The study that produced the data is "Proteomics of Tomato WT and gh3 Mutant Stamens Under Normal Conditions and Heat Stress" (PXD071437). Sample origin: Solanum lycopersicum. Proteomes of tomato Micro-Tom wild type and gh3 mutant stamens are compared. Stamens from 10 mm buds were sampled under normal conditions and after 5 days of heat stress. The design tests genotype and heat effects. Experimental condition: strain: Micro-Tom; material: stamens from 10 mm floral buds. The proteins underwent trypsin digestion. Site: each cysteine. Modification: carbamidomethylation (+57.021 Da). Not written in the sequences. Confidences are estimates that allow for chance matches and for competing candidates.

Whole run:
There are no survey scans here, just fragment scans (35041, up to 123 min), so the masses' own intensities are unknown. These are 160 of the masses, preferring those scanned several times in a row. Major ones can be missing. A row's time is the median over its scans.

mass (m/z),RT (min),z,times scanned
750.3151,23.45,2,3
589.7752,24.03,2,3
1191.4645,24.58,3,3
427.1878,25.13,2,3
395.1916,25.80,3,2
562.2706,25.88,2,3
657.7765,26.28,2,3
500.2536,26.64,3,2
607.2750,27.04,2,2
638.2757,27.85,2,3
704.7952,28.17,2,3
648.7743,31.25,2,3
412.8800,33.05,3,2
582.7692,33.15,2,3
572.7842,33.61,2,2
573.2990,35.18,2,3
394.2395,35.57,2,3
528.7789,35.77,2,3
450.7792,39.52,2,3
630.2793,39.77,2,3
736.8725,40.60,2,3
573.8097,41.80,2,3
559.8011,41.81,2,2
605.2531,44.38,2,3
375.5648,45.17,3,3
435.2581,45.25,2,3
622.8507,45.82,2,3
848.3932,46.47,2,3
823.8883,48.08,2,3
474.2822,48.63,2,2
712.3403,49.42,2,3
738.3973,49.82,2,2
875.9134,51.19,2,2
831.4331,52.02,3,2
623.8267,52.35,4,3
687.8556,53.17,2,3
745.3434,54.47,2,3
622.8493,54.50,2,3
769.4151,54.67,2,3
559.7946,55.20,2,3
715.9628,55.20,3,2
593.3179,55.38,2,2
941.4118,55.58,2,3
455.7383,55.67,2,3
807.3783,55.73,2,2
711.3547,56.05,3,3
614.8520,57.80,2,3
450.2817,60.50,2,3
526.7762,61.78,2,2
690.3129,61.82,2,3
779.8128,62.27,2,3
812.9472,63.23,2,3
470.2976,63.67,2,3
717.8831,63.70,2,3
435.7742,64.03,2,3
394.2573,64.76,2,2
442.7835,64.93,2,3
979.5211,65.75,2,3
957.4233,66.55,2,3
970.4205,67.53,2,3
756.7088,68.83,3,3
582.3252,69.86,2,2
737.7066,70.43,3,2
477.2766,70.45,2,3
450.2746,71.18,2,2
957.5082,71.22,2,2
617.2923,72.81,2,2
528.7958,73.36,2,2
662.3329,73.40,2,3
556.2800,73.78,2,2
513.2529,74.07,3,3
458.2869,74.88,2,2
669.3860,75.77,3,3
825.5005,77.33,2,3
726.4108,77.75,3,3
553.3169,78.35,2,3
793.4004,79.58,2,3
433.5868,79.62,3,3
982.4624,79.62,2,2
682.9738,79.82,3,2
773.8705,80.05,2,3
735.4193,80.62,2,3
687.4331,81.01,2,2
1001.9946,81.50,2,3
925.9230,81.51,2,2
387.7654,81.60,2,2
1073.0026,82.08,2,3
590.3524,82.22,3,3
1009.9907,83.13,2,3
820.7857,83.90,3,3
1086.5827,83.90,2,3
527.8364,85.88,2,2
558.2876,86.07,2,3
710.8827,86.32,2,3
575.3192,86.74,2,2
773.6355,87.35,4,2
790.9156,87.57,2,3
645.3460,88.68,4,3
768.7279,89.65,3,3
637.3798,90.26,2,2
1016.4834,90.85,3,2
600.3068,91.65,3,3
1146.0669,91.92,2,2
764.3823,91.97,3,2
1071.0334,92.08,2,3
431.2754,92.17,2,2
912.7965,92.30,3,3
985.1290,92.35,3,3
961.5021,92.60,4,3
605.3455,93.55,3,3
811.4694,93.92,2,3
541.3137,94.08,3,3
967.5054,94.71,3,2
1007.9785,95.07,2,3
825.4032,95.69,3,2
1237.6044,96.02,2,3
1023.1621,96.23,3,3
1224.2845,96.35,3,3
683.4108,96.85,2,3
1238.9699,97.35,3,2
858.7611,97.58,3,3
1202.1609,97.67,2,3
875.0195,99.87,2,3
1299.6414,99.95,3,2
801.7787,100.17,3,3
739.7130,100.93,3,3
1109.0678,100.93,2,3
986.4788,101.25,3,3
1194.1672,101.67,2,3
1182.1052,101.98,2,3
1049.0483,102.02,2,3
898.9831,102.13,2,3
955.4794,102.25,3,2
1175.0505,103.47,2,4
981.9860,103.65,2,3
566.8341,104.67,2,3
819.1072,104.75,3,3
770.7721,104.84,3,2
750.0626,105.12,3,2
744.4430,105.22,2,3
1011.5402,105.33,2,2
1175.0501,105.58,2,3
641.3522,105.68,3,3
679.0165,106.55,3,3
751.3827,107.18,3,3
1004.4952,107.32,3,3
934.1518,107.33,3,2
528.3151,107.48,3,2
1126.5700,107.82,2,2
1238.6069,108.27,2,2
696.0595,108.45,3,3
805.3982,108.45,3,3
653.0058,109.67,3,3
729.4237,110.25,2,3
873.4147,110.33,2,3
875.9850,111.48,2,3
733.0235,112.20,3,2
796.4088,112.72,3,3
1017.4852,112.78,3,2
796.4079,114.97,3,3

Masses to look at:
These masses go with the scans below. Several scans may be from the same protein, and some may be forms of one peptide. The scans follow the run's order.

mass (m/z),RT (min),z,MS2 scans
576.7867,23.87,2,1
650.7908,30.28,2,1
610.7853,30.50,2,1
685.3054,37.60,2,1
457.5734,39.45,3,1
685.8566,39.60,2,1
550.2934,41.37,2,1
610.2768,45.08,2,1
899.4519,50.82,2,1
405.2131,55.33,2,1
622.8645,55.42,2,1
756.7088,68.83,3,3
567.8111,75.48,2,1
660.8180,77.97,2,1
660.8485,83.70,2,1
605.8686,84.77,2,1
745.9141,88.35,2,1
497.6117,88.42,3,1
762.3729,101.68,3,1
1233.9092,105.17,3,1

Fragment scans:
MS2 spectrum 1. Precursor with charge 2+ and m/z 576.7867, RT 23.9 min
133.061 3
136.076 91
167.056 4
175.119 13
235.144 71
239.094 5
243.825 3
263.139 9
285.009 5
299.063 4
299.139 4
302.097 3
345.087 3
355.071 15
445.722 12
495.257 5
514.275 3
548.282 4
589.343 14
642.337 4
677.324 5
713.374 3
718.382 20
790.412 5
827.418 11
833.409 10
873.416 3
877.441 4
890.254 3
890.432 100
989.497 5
Ion assignments: no ion series assigned
Leading candidate: no reliable match

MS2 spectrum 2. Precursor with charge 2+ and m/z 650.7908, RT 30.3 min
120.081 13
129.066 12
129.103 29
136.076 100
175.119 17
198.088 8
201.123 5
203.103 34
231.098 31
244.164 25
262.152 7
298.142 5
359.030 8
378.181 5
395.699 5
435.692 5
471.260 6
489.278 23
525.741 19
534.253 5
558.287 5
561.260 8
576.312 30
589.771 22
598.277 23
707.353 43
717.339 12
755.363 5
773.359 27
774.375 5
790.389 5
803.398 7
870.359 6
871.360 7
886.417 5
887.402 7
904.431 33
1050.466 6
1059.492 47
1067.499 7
Ion assignments: no ion series assigned
Leading candidate: unknown

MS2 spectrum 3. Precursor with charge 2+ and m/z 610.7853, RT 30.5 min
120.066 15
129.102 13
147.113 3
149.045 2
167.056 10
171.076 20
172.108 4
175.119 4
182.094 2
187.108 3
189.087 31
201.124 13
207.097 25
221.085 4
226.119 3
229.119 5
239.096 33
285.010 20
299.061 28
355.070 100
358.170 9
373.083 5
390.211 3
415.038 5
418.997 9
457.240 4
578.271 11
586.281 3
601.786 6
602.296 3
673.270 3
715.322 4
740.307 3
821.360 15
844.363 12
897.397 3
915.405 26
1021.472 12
Ion assignments:
* 120.066 = y1 +T
* 207.097 = y2 +S
* 358.170 = b3 +NKD
* 457.240 = b4 +V
* 586.281 = b5 +E
* 715.322 = b6 +E
* 844.363 = b7 +E
* 915.405 = b8 +A
* 189.087 = y2-H2O
* 226.119 = b2-NH3
* 897.397 = b8-H2O
* 601.786 = precursor-H2O 2+
Leading candidate: NKDVEEEAVST
Assignment confidence: 99%
Not ruled out: nothing close
Source protein: 50S ribosomal protein L13 (A0A3Q7IA06)

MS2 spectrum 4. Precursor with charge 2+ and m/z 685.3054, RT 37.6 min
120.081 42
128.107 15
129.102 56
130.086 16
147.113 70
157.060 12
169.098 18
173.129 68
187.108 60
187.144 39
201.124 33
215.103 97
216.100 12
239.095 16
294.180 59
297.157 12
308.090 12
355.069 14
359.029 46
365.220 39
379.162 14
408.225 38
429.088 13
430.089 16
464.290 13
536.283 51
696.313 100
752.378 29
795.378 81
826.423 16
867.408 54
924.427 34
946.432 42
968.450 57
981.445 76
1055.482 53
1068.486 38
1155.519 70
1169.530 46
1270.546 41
Ion assignments:
* 147.113 = y1 +K
* 294.180 = y2 +F
* 408.225 = y3 +N
* 536.283 = y5 +GA
* 696.313 = y6 +C
* 795.378 = y7 +V
* 924.427 = y8 +E
* 981.445 = y9 +G
* 1068.486 = y10 +S
* 1155.519 = y11 +S
* 1270.546 = y12 +D
* 215.103 = b2 +VD
* 129.102 = y1-H2O
* 130.086 = y1-NH3
* 187.108 = a2
* 120.081 = imm F
Leading candidate: VDSSGEVCGANFK
Assignment confidence: 99%
Not ruled out: nothing close
Source protein: DUF3700 domain-containing protein (A0A3Q7I7U0)
Probable co-eluting peptide: VTNSTDQCVAFK (2+, m/z 685.33): b2 201.124, y3 365.220, y4 464.290, y6 752.378, y7 867.408, y8 968.450, y9 1055.482, y10 1169.530

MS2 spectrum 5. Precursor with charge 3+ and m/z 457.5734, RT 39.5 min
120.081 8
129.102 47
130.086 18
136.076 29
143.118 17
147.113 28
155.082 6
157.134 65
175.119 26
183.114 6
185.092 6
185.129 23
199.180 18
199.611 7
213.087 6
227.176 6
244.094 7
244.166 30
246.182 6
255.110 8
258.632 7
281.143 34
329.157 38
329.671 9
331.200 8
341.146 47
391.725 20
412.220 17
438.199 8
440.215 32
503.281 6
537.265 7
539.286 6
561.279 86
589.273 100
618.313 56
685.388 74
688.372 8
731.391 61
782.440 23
Ion assignments:
* 147.113 = y1 +K
* 246.182 = y2 +V
* 685.388 = y6
* 782.440 = y7 +P
* 391.725 = y7 2+
* 329.157 = b3 +DRG
* 589.273 = b5 +PY
* 129.102 = y1-H2O
* 130.086 = y1-NH3
* 255.110 = b2-NH3
* 561.279 = a5
* 341.146 = int PDQ
* 438.199 = int PPDQ
* 440.215 = int PDQV
* 537.265 = int PPDQV
* 539.286 = int PDQVV
* 136.076 = imm Y
Leading candidate: DRGPYPPDQVVK
Assignment confidence: 90%
Not ruled out: nothing close
Source protein: DUF3700 domain-containing protein (A0A3Q7I7U0)

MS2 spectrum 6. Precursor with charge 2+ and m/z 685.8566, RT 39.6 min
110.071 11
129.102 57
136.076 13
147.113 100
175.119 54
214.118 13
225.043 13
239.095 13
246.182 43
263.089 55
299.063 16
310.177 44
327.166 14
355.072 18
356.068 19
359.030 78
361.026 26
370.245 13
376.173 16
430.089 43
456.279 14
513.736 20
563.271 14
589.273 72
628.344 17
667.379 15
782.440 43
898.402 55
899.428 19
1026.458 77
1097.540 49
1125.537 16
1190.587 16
Same neutral mass as scan 5, in a different charge state and at about the same time. Shared peaks include scan 5's b5, y1, y2 and y7.
Ion assignments:
* 147.113 = y1 +K
* 246.182 = y2 +V
* 782.440 = y7
* 628.344 = y11 2+
* 589.273 = b5
* 898.402 = b8 +PPD
* 1026.458 = b9 +Q
* 513.736 = b9 2+
* 1125.537 = b10 +V
* 563.271 = b10 2+
* 129.102 = y1-H2O
* 456.279 = y4-NH3
* 667.379 = y6-H2O
* 1097.540 = a10
* 136.076 = imm Y
Leading candidate: DRGPYPPDQVVK
Assignment confidence: 99%
Not ruled out: nothing close
Source protein: DUF3700 domain-containing protein (A0A3Q7I7U0)

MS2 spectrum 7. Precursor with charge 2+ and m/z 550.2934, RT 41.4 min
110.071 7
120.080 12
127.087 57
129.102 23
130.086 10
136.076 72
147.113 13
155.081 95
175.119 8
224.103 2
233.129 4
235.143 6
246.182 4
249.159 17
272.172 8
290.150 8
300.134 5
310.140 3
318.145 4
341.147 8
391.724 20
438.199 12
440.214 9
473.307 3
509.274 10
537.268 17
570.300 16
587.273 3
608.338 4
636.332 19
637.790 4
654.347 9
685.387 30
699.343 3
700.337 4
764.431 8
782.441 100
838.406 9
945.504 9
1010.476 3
Relative to scan 5, this peptide measures about 271.13 Da lighter. Recurring here: that scan's y1, y2, y6, y7 and y7 2+. Shifted by that mass: that scan's b5 to 318.145 (b3 here).
Ion assignments:
* 147.113 = y1 +K
* 246.182 = y2 +V
* 473.307 = y4 +QV
* 685.387 = y6 +PD
* 782.441 = y7 +P
* 391.724 = y7 2+
* 945.504 = y8 +Y
* 155.081 = b2 +GP
* 318.145 = b3 +Y
* 129.102 = y1-H2O
* 130.086 = y1-NH3
* 764.431 = y7-H2O
* 300.134 = b3-H2O
* 127.087 = a2
* 290.150 = a3
* 310.140 = int PPD
* 341.147 = int PDQ
* 438.199 = int PPDQ
* 440.214 = int PDQV
* 537.268 = int PPDQV
* 636.332 = int PPDQVV
* 136.076 = imm Y
Leading candidate: GPYPPDQVVK
Assignment confidence: 99%
Not ruled out: nothing close
Source protein: DUF3700 domain-containing protein (A0A3Q7I7U0)

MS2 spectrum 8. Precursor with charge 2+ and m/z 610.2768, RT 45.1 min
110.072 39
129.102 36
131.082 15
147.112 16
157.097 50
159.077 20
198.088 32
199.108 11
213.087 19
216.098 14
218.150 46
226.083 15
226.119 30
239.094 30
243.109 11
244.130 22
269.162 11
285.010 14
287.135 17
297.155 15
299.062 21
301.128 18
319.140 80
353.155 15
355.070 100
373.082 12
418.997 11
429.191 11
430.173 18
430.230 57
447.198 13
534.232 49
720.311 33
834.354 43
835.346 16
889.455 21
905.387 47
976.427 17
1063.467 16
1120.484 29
Ion assignments:
* 319.140 = y2 +HY
* 447.198 = y3 +Q
* 534.232 = y4 +S
* 720.311 = y5 +W
* 834.354 = y6 +N
* 905.387 = y7 +A
* 976.427 = y8 +A
* 1063.467 = y9 +S
* 1120.484 = y10 +G
* 157.097 = b2 +VG
* 244.130 = b3 +S
* 301.128 = y2-H2O
* 429.191 = y3-H2O
* 430.173 = y3-NH3
* 226.119 = b3-H2O
* 297.155 = b4-H2O
* 129.102 = a2
* 131.082 = int SA-CO
* 159.077 = int SA
* 198.088 = int SQ-H2O
* 216.098 = int SQ
* 287.135 = int GSAA
* 353.155 = int SQH
* 110.072 = imm H
Leading candidate: VGSAANWSQHY
Assignment confidence: 99%
Not ruled out: nothing close
Source protein: DUF3700 domain-containing protein (A0A3Q7I7U0)

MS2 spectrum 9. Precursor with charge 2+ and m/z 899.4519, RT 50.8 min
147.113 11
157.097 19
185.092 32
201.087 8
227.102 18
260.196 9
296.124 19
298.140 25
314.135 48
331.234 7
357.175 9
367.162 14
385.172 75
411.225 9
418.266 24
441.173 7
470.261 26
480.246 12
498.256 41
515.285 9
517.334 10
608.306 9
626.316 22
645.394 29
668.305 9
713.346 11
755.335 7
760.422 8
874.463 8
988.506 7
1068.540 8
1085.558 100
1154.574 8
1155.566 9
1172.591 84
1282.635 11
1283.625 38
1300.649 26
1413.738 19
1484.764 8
Ion assignments:
* 147.113 = y1 +K
* 260.196 = y2 +L
* 331.234 = y3 +A
* 418.266 = y4 +S
* 517.334 = y5 +V
* 645.394 = y7 +GA
* 760.422 = y8 +D
* 874.463 = y9 +N
* 988.506 = y10 +N
* 1085.558 = y11 +P
* 1172.591 = y12 +S
* 1300.649 = y13 +Q
* 1413.738 = y14 +L
* 1484.764 = y15 +A
* 185.092 = b2 +SP
* 314.135 = b3 +E
* 385.172 = b4 +A
* 498.256 = b5 +L
* 626.316 = b6 +Q
* 713.346 = b7 +S
* 1068.540 = y11-NH3
* 1154.574 = y12-H2O
* 1155.566 = y12-NH3
* 1282.635 = y13-H2O
* 1283.625 = y13-NH3
* 296.124 = b3-H2O
* 367.162 = b4-H2O
* 480.246 = b5-H2O
* 608.306 = b6-H2O
* 157.097 = a2
* 357.175 = a4
* 470.261 = a5
* 201.087 = int EA
* 227.102 = int PE
* 298.140 = int PEA
* 411.225 = int PEAL
* 441.173 = int PNND
Leading candidate: SPEALQSPNNDGAVSALK
Assignment confidence: 99%
Not ruled out: nothing close
Source protein: DUF3700 domain-containing protein (A0A3Q7I7U0)

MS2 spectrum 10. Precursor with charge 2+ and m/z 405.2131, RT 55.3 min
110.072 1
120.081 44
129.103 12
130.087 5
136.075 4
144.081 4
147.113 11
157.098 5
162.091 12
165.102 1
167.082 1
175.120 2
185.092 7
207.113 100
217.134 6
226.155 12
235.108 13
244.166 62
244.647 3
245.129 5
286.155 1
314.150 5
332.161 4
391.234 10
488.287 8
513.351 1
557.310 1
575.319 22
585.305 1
Ion assignments:
* 147.113 = y1 +K
* 244.166 = y2 +P
* 391.234 = y3 +F
* 488.287 = y4 +P
* 244.647 = y4 2+
* 575.319 = y5 +S
* 235.108 = b2 +SF
* 129.103 = y1-H2O
* 130.087 = y1-NH3
* 226.155 = y2-H2O
* 557.310 = y5-H2O
* 207.113 = a2
* 157.098 = int SP-CO
* 167.082 = int SP-H2O
* 185.092 = int SP
* 217.134 = int PF-CO
* 245.129 = int PF
* 314.150 = int FSP-H2O
* 332.161 = int FSP
* 120.081 = imm F
Leading candidate: SFSPFPK
Assignment confidence: 99%
Not ruled out: nothing close
Source protein: DUF3700 domain-containing protein (A0A3Q7I7U0)

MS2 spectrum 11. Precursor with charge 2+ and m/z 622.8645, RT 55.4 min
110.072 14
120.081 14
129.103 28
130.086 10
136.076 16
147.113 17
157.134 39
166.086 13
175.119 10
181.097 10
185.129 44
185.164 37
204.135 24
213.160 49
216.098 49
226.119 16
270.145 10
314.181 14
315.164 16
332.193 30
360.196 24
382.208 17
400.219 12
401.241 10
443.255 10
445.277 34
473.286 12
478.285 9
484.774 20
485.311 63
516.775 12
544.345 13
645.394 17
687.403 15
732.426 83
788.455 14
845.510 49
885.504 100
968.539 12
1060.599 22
Ion assignments:
* 147.113 = y1 +K
* 204.135 = y2 +G
* 332.193 = y3 +Q
* 445.277 = y4 +I
* 544.345 = y5 +V
* 645.394 = y6 +T
* 732.426 = y7 +S
* 845.510 = y8 +I
* 1060.599 = y10 +SQ
* 185.129 = b2 +LA
* 400.219 = b4 +SQ
* 129.103 = y1-H2O
* 130.086 = y1-NH3
* 314.181 = y3-H2O
* 315.164 = y3-NH3
* 478.285 = y9-H2O 2+
* 382.208 = b4-H2O
* 157.134 = a2
* 216.098 = int SQ
* 401.241 = int ISTV
Leading candidate: LASQISTVIQGK
Assignment confidence: 99%
Not ruled out: nothing close
Source protein: 50S ribosomal protein L13 (A0A3Q7IA06)
Probable co-eluting peptide: IVM(ox)PTTTPQIK (2+, m/z 622.85): b2 213.160, b3 360.196, y4 485.311, y6 687.403, y7 788.455, y8 885.504

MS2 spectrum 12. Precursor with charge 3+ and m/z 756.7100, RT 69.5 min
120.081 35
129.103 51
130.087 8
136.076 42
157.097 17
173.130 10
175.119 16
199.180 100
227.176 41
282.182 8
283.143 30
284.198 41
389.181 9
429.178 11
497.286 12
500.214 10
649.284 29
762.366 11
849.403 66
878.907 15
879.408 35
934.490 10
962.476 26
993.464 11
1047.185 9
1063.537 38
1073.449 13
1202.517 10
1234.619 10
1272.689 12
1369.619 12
Ion assignments: no ion series assigned
Leading candidate: no confident match

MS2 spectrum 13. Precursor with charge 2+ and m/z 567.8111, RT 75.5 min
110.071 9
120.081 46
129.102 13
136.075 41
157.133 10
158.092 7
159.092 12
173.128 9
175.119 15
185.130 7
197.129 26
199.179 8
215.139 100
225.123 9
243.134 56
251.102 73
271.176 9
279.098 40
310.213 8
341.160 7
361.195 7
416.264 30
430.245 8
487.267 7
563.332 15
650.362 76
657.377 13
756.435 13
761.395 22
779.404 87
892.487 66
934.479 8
Ion assignments:
* 175.119 = y1 +R
* 416.264 = y4 +GAL
* 563.332 = y5 +F
* 650.362 = y6 +S
* 779.404 = y7 +E
* 892.487 = y8 +L
* 243.134 = b2 +EL
* 158.092 = y1-NH3
* 271.176 = y2-NH3
* 761.395 = y7-H2O
* 225.123 = b2-H2O
* 215.139 = a2
* 157.133 = int AL-CO
* 185.130 = int AL
* 120.081 = imm F
Leading candidate: ELLESFGALR
Assignment confidence: 99%
Not ruled out: nothing close
Source protein: Splicing factor U2af large subunit (LOC101263485, A0A3Q7EYR9)

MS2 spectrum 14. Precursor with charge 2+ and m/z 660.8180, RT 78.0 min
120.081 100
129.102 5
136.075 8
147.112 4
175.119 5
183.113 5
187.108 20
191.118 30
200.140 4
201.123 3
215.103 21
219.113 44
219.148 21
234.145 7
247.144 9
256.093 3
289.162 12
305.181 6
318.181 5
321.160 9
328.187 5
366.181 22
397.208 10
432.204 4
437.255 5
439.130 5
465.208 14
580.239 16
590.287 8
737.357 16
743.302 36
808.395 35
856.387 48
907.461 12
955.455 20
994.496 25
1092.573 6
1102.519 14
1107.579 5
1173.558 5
Ion assignments:
* 147.112 = y1 +K
* 234.145 = y2 +S
* 305.181 = y3 +A
* 465.208 = y4 +C
* 580.239 = y5 +D
* 743.302 = y6 +Y
* 856.387 = y7 +L
* 955.455 = y8 +V
* 1102.519 = y9 +F
* 1173.558 = y10 +A
* 219.113 = b2 +FA
* 366.181 = b3 +F
* 129.102 = y1-H2O
* 191.118 = a2
* 219.148 = int FV-CO
* 247.144 = int FV
* 318.181 = int AFV
* 439.130 = int YDC
* 120.081 = imm F
* 136.075 = imm Y
Leading candidate: FAFVLYDCASK
Assignment confidence: 99%
Not ruled out: nothing close
Source protein: DUF3700 domain-containing protein (A0A3Q7I7U0)
Probable co-eluting peptide: DVLSVAFSVDNR (2+, m/z 661.34): y1 175.119, b2 215.103, y2 289.162, b3 328.187, y5 590.287, y6 737.357, y7 808.395, y8 907.461, y9 994.496, y10 1107.579

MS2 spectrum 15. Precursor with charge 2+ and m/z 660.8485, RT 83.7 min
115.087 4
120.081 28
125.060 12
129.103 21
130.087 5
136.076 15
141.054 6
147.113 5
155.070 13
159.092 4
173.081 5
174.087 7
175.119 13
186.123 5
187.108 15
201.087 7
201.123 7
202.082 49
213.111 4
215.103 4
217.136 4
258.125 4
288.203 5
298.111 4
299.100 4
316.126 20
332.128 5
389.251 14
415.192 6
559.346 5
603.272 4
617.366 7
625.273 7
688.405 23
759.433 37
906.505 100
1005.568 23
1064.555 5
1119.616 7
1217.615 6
Ion assignments:
* 175.119 = y1 +R
* 288.203 = y2 +L
* 389.251 = y3 +T
* 617.366 = y5 +LD
* 688.405 = y6 +A
* 759.433 = y7 +A
* 906.505 = y8 +F
* 1005.568 = y9 +V
* 1119.616 = y10 +N
* 202.082 = b2 +NS
* 316.126 = b3 +N
* 415.192 = b4 +V
* 298.111 = b3-H2O
* 299.100 = b3-NH3
* 174.087 = a2
* 120.081 = imm F
Leading candidate: NSNVFAALDTLR
Assignment confidence: 99%
Not ruled out: nothing close
Source protein: Uncharacterized protein (LOC101251016, A0A3Q7HPI9)

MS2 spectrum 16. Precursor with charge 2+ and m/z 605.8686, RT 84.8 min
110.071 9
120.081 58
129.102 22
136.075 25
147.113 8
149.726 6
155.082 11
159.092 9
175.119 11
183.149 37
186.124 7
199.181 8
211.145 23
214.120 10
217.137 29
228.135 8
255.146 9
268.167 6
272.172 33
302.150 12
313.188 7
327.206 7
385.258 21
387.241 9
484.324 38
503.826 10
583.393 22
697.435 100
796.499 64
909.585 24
Ion assignments:
* 175.119 = y1 +R
* 272.172 = y2 +P
* 385.258 = y3 +I
* 484.324 = y4 +V
* 583.393 = y5 +V
* 697.435 = y6 +N
* 796.499 = y7 +V
* 909.585 = y8 +L
* 503.826 = y9 2+ +P
* 302.150 = b3 +FGP
* 255.146 = y2-NH3
* 155.082 = int GP
* 183.149 = int PL-CO
* 186.124 = int VN-CO
* 211.145 = int PL
* 214.120 = int VN
* 268.167 = int GPL
* 313.188 = int VNV
* 120.081 = imm F
Leading candidate: FGPLVNVVIPR
Assignment confidence: 99%
Not ruled out: nothing close
Source protein: Splicing factor U2af large subunit (LOC101263485, A0A3Q7EYR9)

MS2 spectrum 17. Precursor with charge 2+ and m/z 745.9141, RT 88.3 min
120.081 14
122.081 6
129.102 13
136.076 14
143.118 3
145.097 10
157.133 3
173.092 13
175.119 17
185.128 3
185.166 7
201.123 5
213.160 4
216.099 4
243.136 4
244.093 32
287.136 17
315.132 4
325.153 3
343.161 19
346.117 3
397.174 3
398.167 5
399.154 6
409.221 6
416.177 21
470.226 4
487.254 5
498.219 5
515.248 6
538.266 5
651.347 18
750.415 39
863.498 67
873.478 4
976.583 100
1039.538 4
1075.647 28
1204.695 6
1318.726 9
Ion assignments:
* 175.119 = y1 +R
* 409.221 = y3 +AY
* 538.266 = y4 +E
* 651.347 = y5 +I
* 750.415 = y6 +V
* 863.498 = y7 +I
* 976.583 = y8 +I
* 1075.647 = y9 +V
* 1204.695 = y10 +E
* 1318.726 = y11 +N
* 173.092 = b2 +TA
* 287.136 = b3 +N
* 416.177 = b4 +E
* 515.248 = b5 +V
* 398.167 = b4-H2O
* 399.154 = b4-NH3
* 498.219 = b5-NH3
* 145.097 = a2
* 487.254 = a5
* 185.166 = int VI-CO
* 213.160 = int VI
* 216.099 = int NE-CO
* 243.136 = int IE
* 244.093 = int NE
* 315.132 = int ANE
* 325.153 = int NEV-H2O
* 343.161 = int NEV
* 136.076 = imm Y
Leading candidate: TANEVIIVIEAYR
Assignment confidence: 99%
Not ruled out: nothing close
Source protein: DUF3700 domain-containing protein (A0A3Q7I7U0)

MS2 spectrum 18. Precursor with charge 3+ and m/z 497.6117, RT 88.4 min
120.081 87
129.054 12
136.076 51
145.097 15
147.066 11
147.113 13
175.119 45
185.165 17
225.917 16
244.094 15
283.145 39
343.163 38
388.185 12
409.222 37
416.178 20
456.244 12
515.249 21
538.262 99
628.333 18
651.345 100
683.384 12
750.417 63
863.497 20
Same neutral mass as scan 17, at another charge and at about the same time. Shared peaks include scan 17's b4, b5, y1, y3, y4, y5, y6 and y7.
Ion assignments:
* 175.119 = y1 +R
* 409.222 = y3 +AY
* 538.262 = y4 +E
* 651.345 = y5 +I
* 750.417 = y6 +V
* 863.497 = y7 +I
* 416.178 = b4
* 515.249 = b5 +V
* 628.333 = b6 +I
* 145.097 = a2
* 388.185 = a4
* 244.094 = int NE
* 343.163 = int NEV
* 456.244 = int NEVI
* 136.076 = imm Y
Leading candidate: TANEVIIVIEAYR
Assignment confidence: 99%
Not ruled out: nothing close
Source protein: DUF3700 domain-containing protein (A0A3Q7I7U0)

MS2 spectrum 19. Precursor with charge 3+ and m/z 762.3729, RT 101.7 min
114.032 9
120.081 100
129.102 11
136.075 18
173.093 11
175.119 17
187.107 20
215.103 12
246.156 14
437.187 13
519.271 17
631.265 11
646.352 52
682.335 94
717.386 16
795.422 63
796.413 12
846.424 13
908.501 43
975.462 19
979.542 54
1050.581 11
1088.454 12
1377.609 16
Ion assignments:
* 175.119 = y1 +R
* 246.156 = y2 +A
* 519.271 = y4 +CL
* 682.335 = y5 +Y
* 795.422 = y6 +L
* 908.501 = y7 +L
* 979.542 = y8 +A
* 1050.581 = y9 +A
* 437.187 = b8 2+
* 1088.454 = b10 +TN
* 1377.609 = b13 +FAA
* 120.081 = imm F
* 136.075 = imm Y
Leading candidate: IDYGTGHETNFAALLYCLAR
Assignment confidence: 99%
Not ruled out: nothing close
Source protein: Serine/threonine-protein phosphatase 2A activator (A0A3Q7E8Z1)

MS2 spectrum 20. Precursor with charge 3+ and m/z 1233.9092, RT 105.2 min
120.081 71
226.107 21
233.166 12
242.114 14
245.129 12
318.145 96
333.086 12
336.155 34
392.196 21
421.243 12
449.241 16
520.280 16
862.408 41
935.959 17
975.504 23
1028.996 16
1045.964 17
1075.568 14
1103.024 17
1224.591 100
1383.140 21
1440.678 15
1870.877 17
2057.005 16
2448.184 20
Ion assignments:
* 862.408 = y8
* 975.504 = y9 +L
* 935.959 = y18 2+
* 2057.005 = y19 +W
* 1028.996 = y19 2+
* 2448.184 = y22 +PFF
* 1224.591 = y22 2+
* 336.155 = b3 +STF
* 449.241 = b4 +L
* 520.280 = b5 +A
* 318.145 = b3-H2O
* 421.243 = a4
* 245.129 = int PF
* 333.086 = int DGC
* 392.196 = int PFF
* 120.081 = imm F
Leading candidate: STFLASDVDGCVPFFWGTDSEGHLVLSDDADIVK
Assignment confidence: 60%
Not ruled out: nothing close
Source protein: DUF3700 domain-containing protein (A0A3Q7I7U0), if the peptide is right

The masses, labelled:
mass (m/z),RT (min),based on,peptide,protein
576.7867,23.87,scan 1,not assigned,-
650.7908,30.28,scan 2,not assigned,-
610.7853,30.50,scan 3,NKDVEEEAVST,50S ribosomal protein L13 (A0A3Q7IA06)
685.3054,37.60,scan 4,VDSSGEVCGANFK,DUF3700 domain-containing protein (A0A3Q7I7U0)
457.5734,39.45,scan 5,DRGPYPPDQVVK,DUF3700 domain-containing protein (A0A3Q7I7U0)
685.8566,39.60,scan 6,DRGPYPPDQVVK,DUF3700 domain-containing protein (A0A3Q7I7U0)
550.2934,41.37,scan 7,GPYPPDQVVK,DUF3700 domain-containing protein (A0A3Q7I7U0)
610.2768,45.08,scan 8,VGSAANWSQHY,DUF3700 domain-containing protein (A0A3Q7I7U0)
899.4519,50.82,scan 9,SPEALQSPNNDGAVSALK,DUF3700 domain-containing protein (A0A3Q7I7U0)
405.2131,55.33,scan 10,SFSPFPK,DUF3700 domain-containing protein (A0A3Q7I7U0)
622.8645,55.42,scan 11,LASQISTVIQGK,50S ribosomal protein L13 (A0A3Q7IA06)
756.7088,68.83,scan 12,not assigned,-
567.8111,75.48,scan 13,ELLESFGALR,Splicing factor U2af large subunit (A0A3Q7EYR9)
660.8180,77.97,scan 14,FAFVLYDCASK,DUF3700 domain-containing protein (A0A3Q7I7U0)
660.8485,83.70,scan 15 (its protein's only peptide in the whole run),NSNVFAALDTLR,Uncharacterized protein (A0A3Q7HPI9) (rests on one peptide)
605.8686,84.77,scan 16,FGPLVNVVIPR,Splicing factor U2af large subunit (A0A3Q7EYR9)
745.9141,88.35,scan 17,TANEVIIVIEAYR,DUF3700 domain-containing protein (A0A3Q7I7U0)
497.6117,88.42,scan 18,TANEVIIVIEAYR,DUF3700 domain-containing protein (A0A3Q7I7U0)
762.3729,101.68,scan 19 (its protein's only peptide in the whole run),IDYGTGHETNFAALLYCLAR,Serine/threonine-protein phosphatase 2A activator (A0A3Q7E8Z1) (rests on one peptide)
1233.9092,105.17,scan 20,STFLASDVDGCVPFFWGTDSEGHLVLSDDADIVK (uncertain),"DUF3700 domain-containing protein (A0A3Q7I7U0), if the peptide is right"

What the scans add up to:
- Scans 3 and 11: 2 peptides of 50S ribosomal protein L13 (A0A3Q7IA06). These scans cover residues 32-43 and 185-195 of its 195 residues.
- Scans 4, 5, 6, 7, 8, 9, 10, 14, 17 and 18: 8 peptides of DUF3700 domain-containing protein (A0A3Q7I7U0). These scans cover residues 12-29, 99-111, 115-126, 132-142, 182-188, 214-226 and 241-251 of its 251 residues. Scan 20 may belong here too.
- Scans 13 and 16: 2 peptides of Splicing factor U2af large subunit (LOC101263485, A0A3Q7EYR9). These scans cover residues 364-373 and 492-502 of its 560 residues.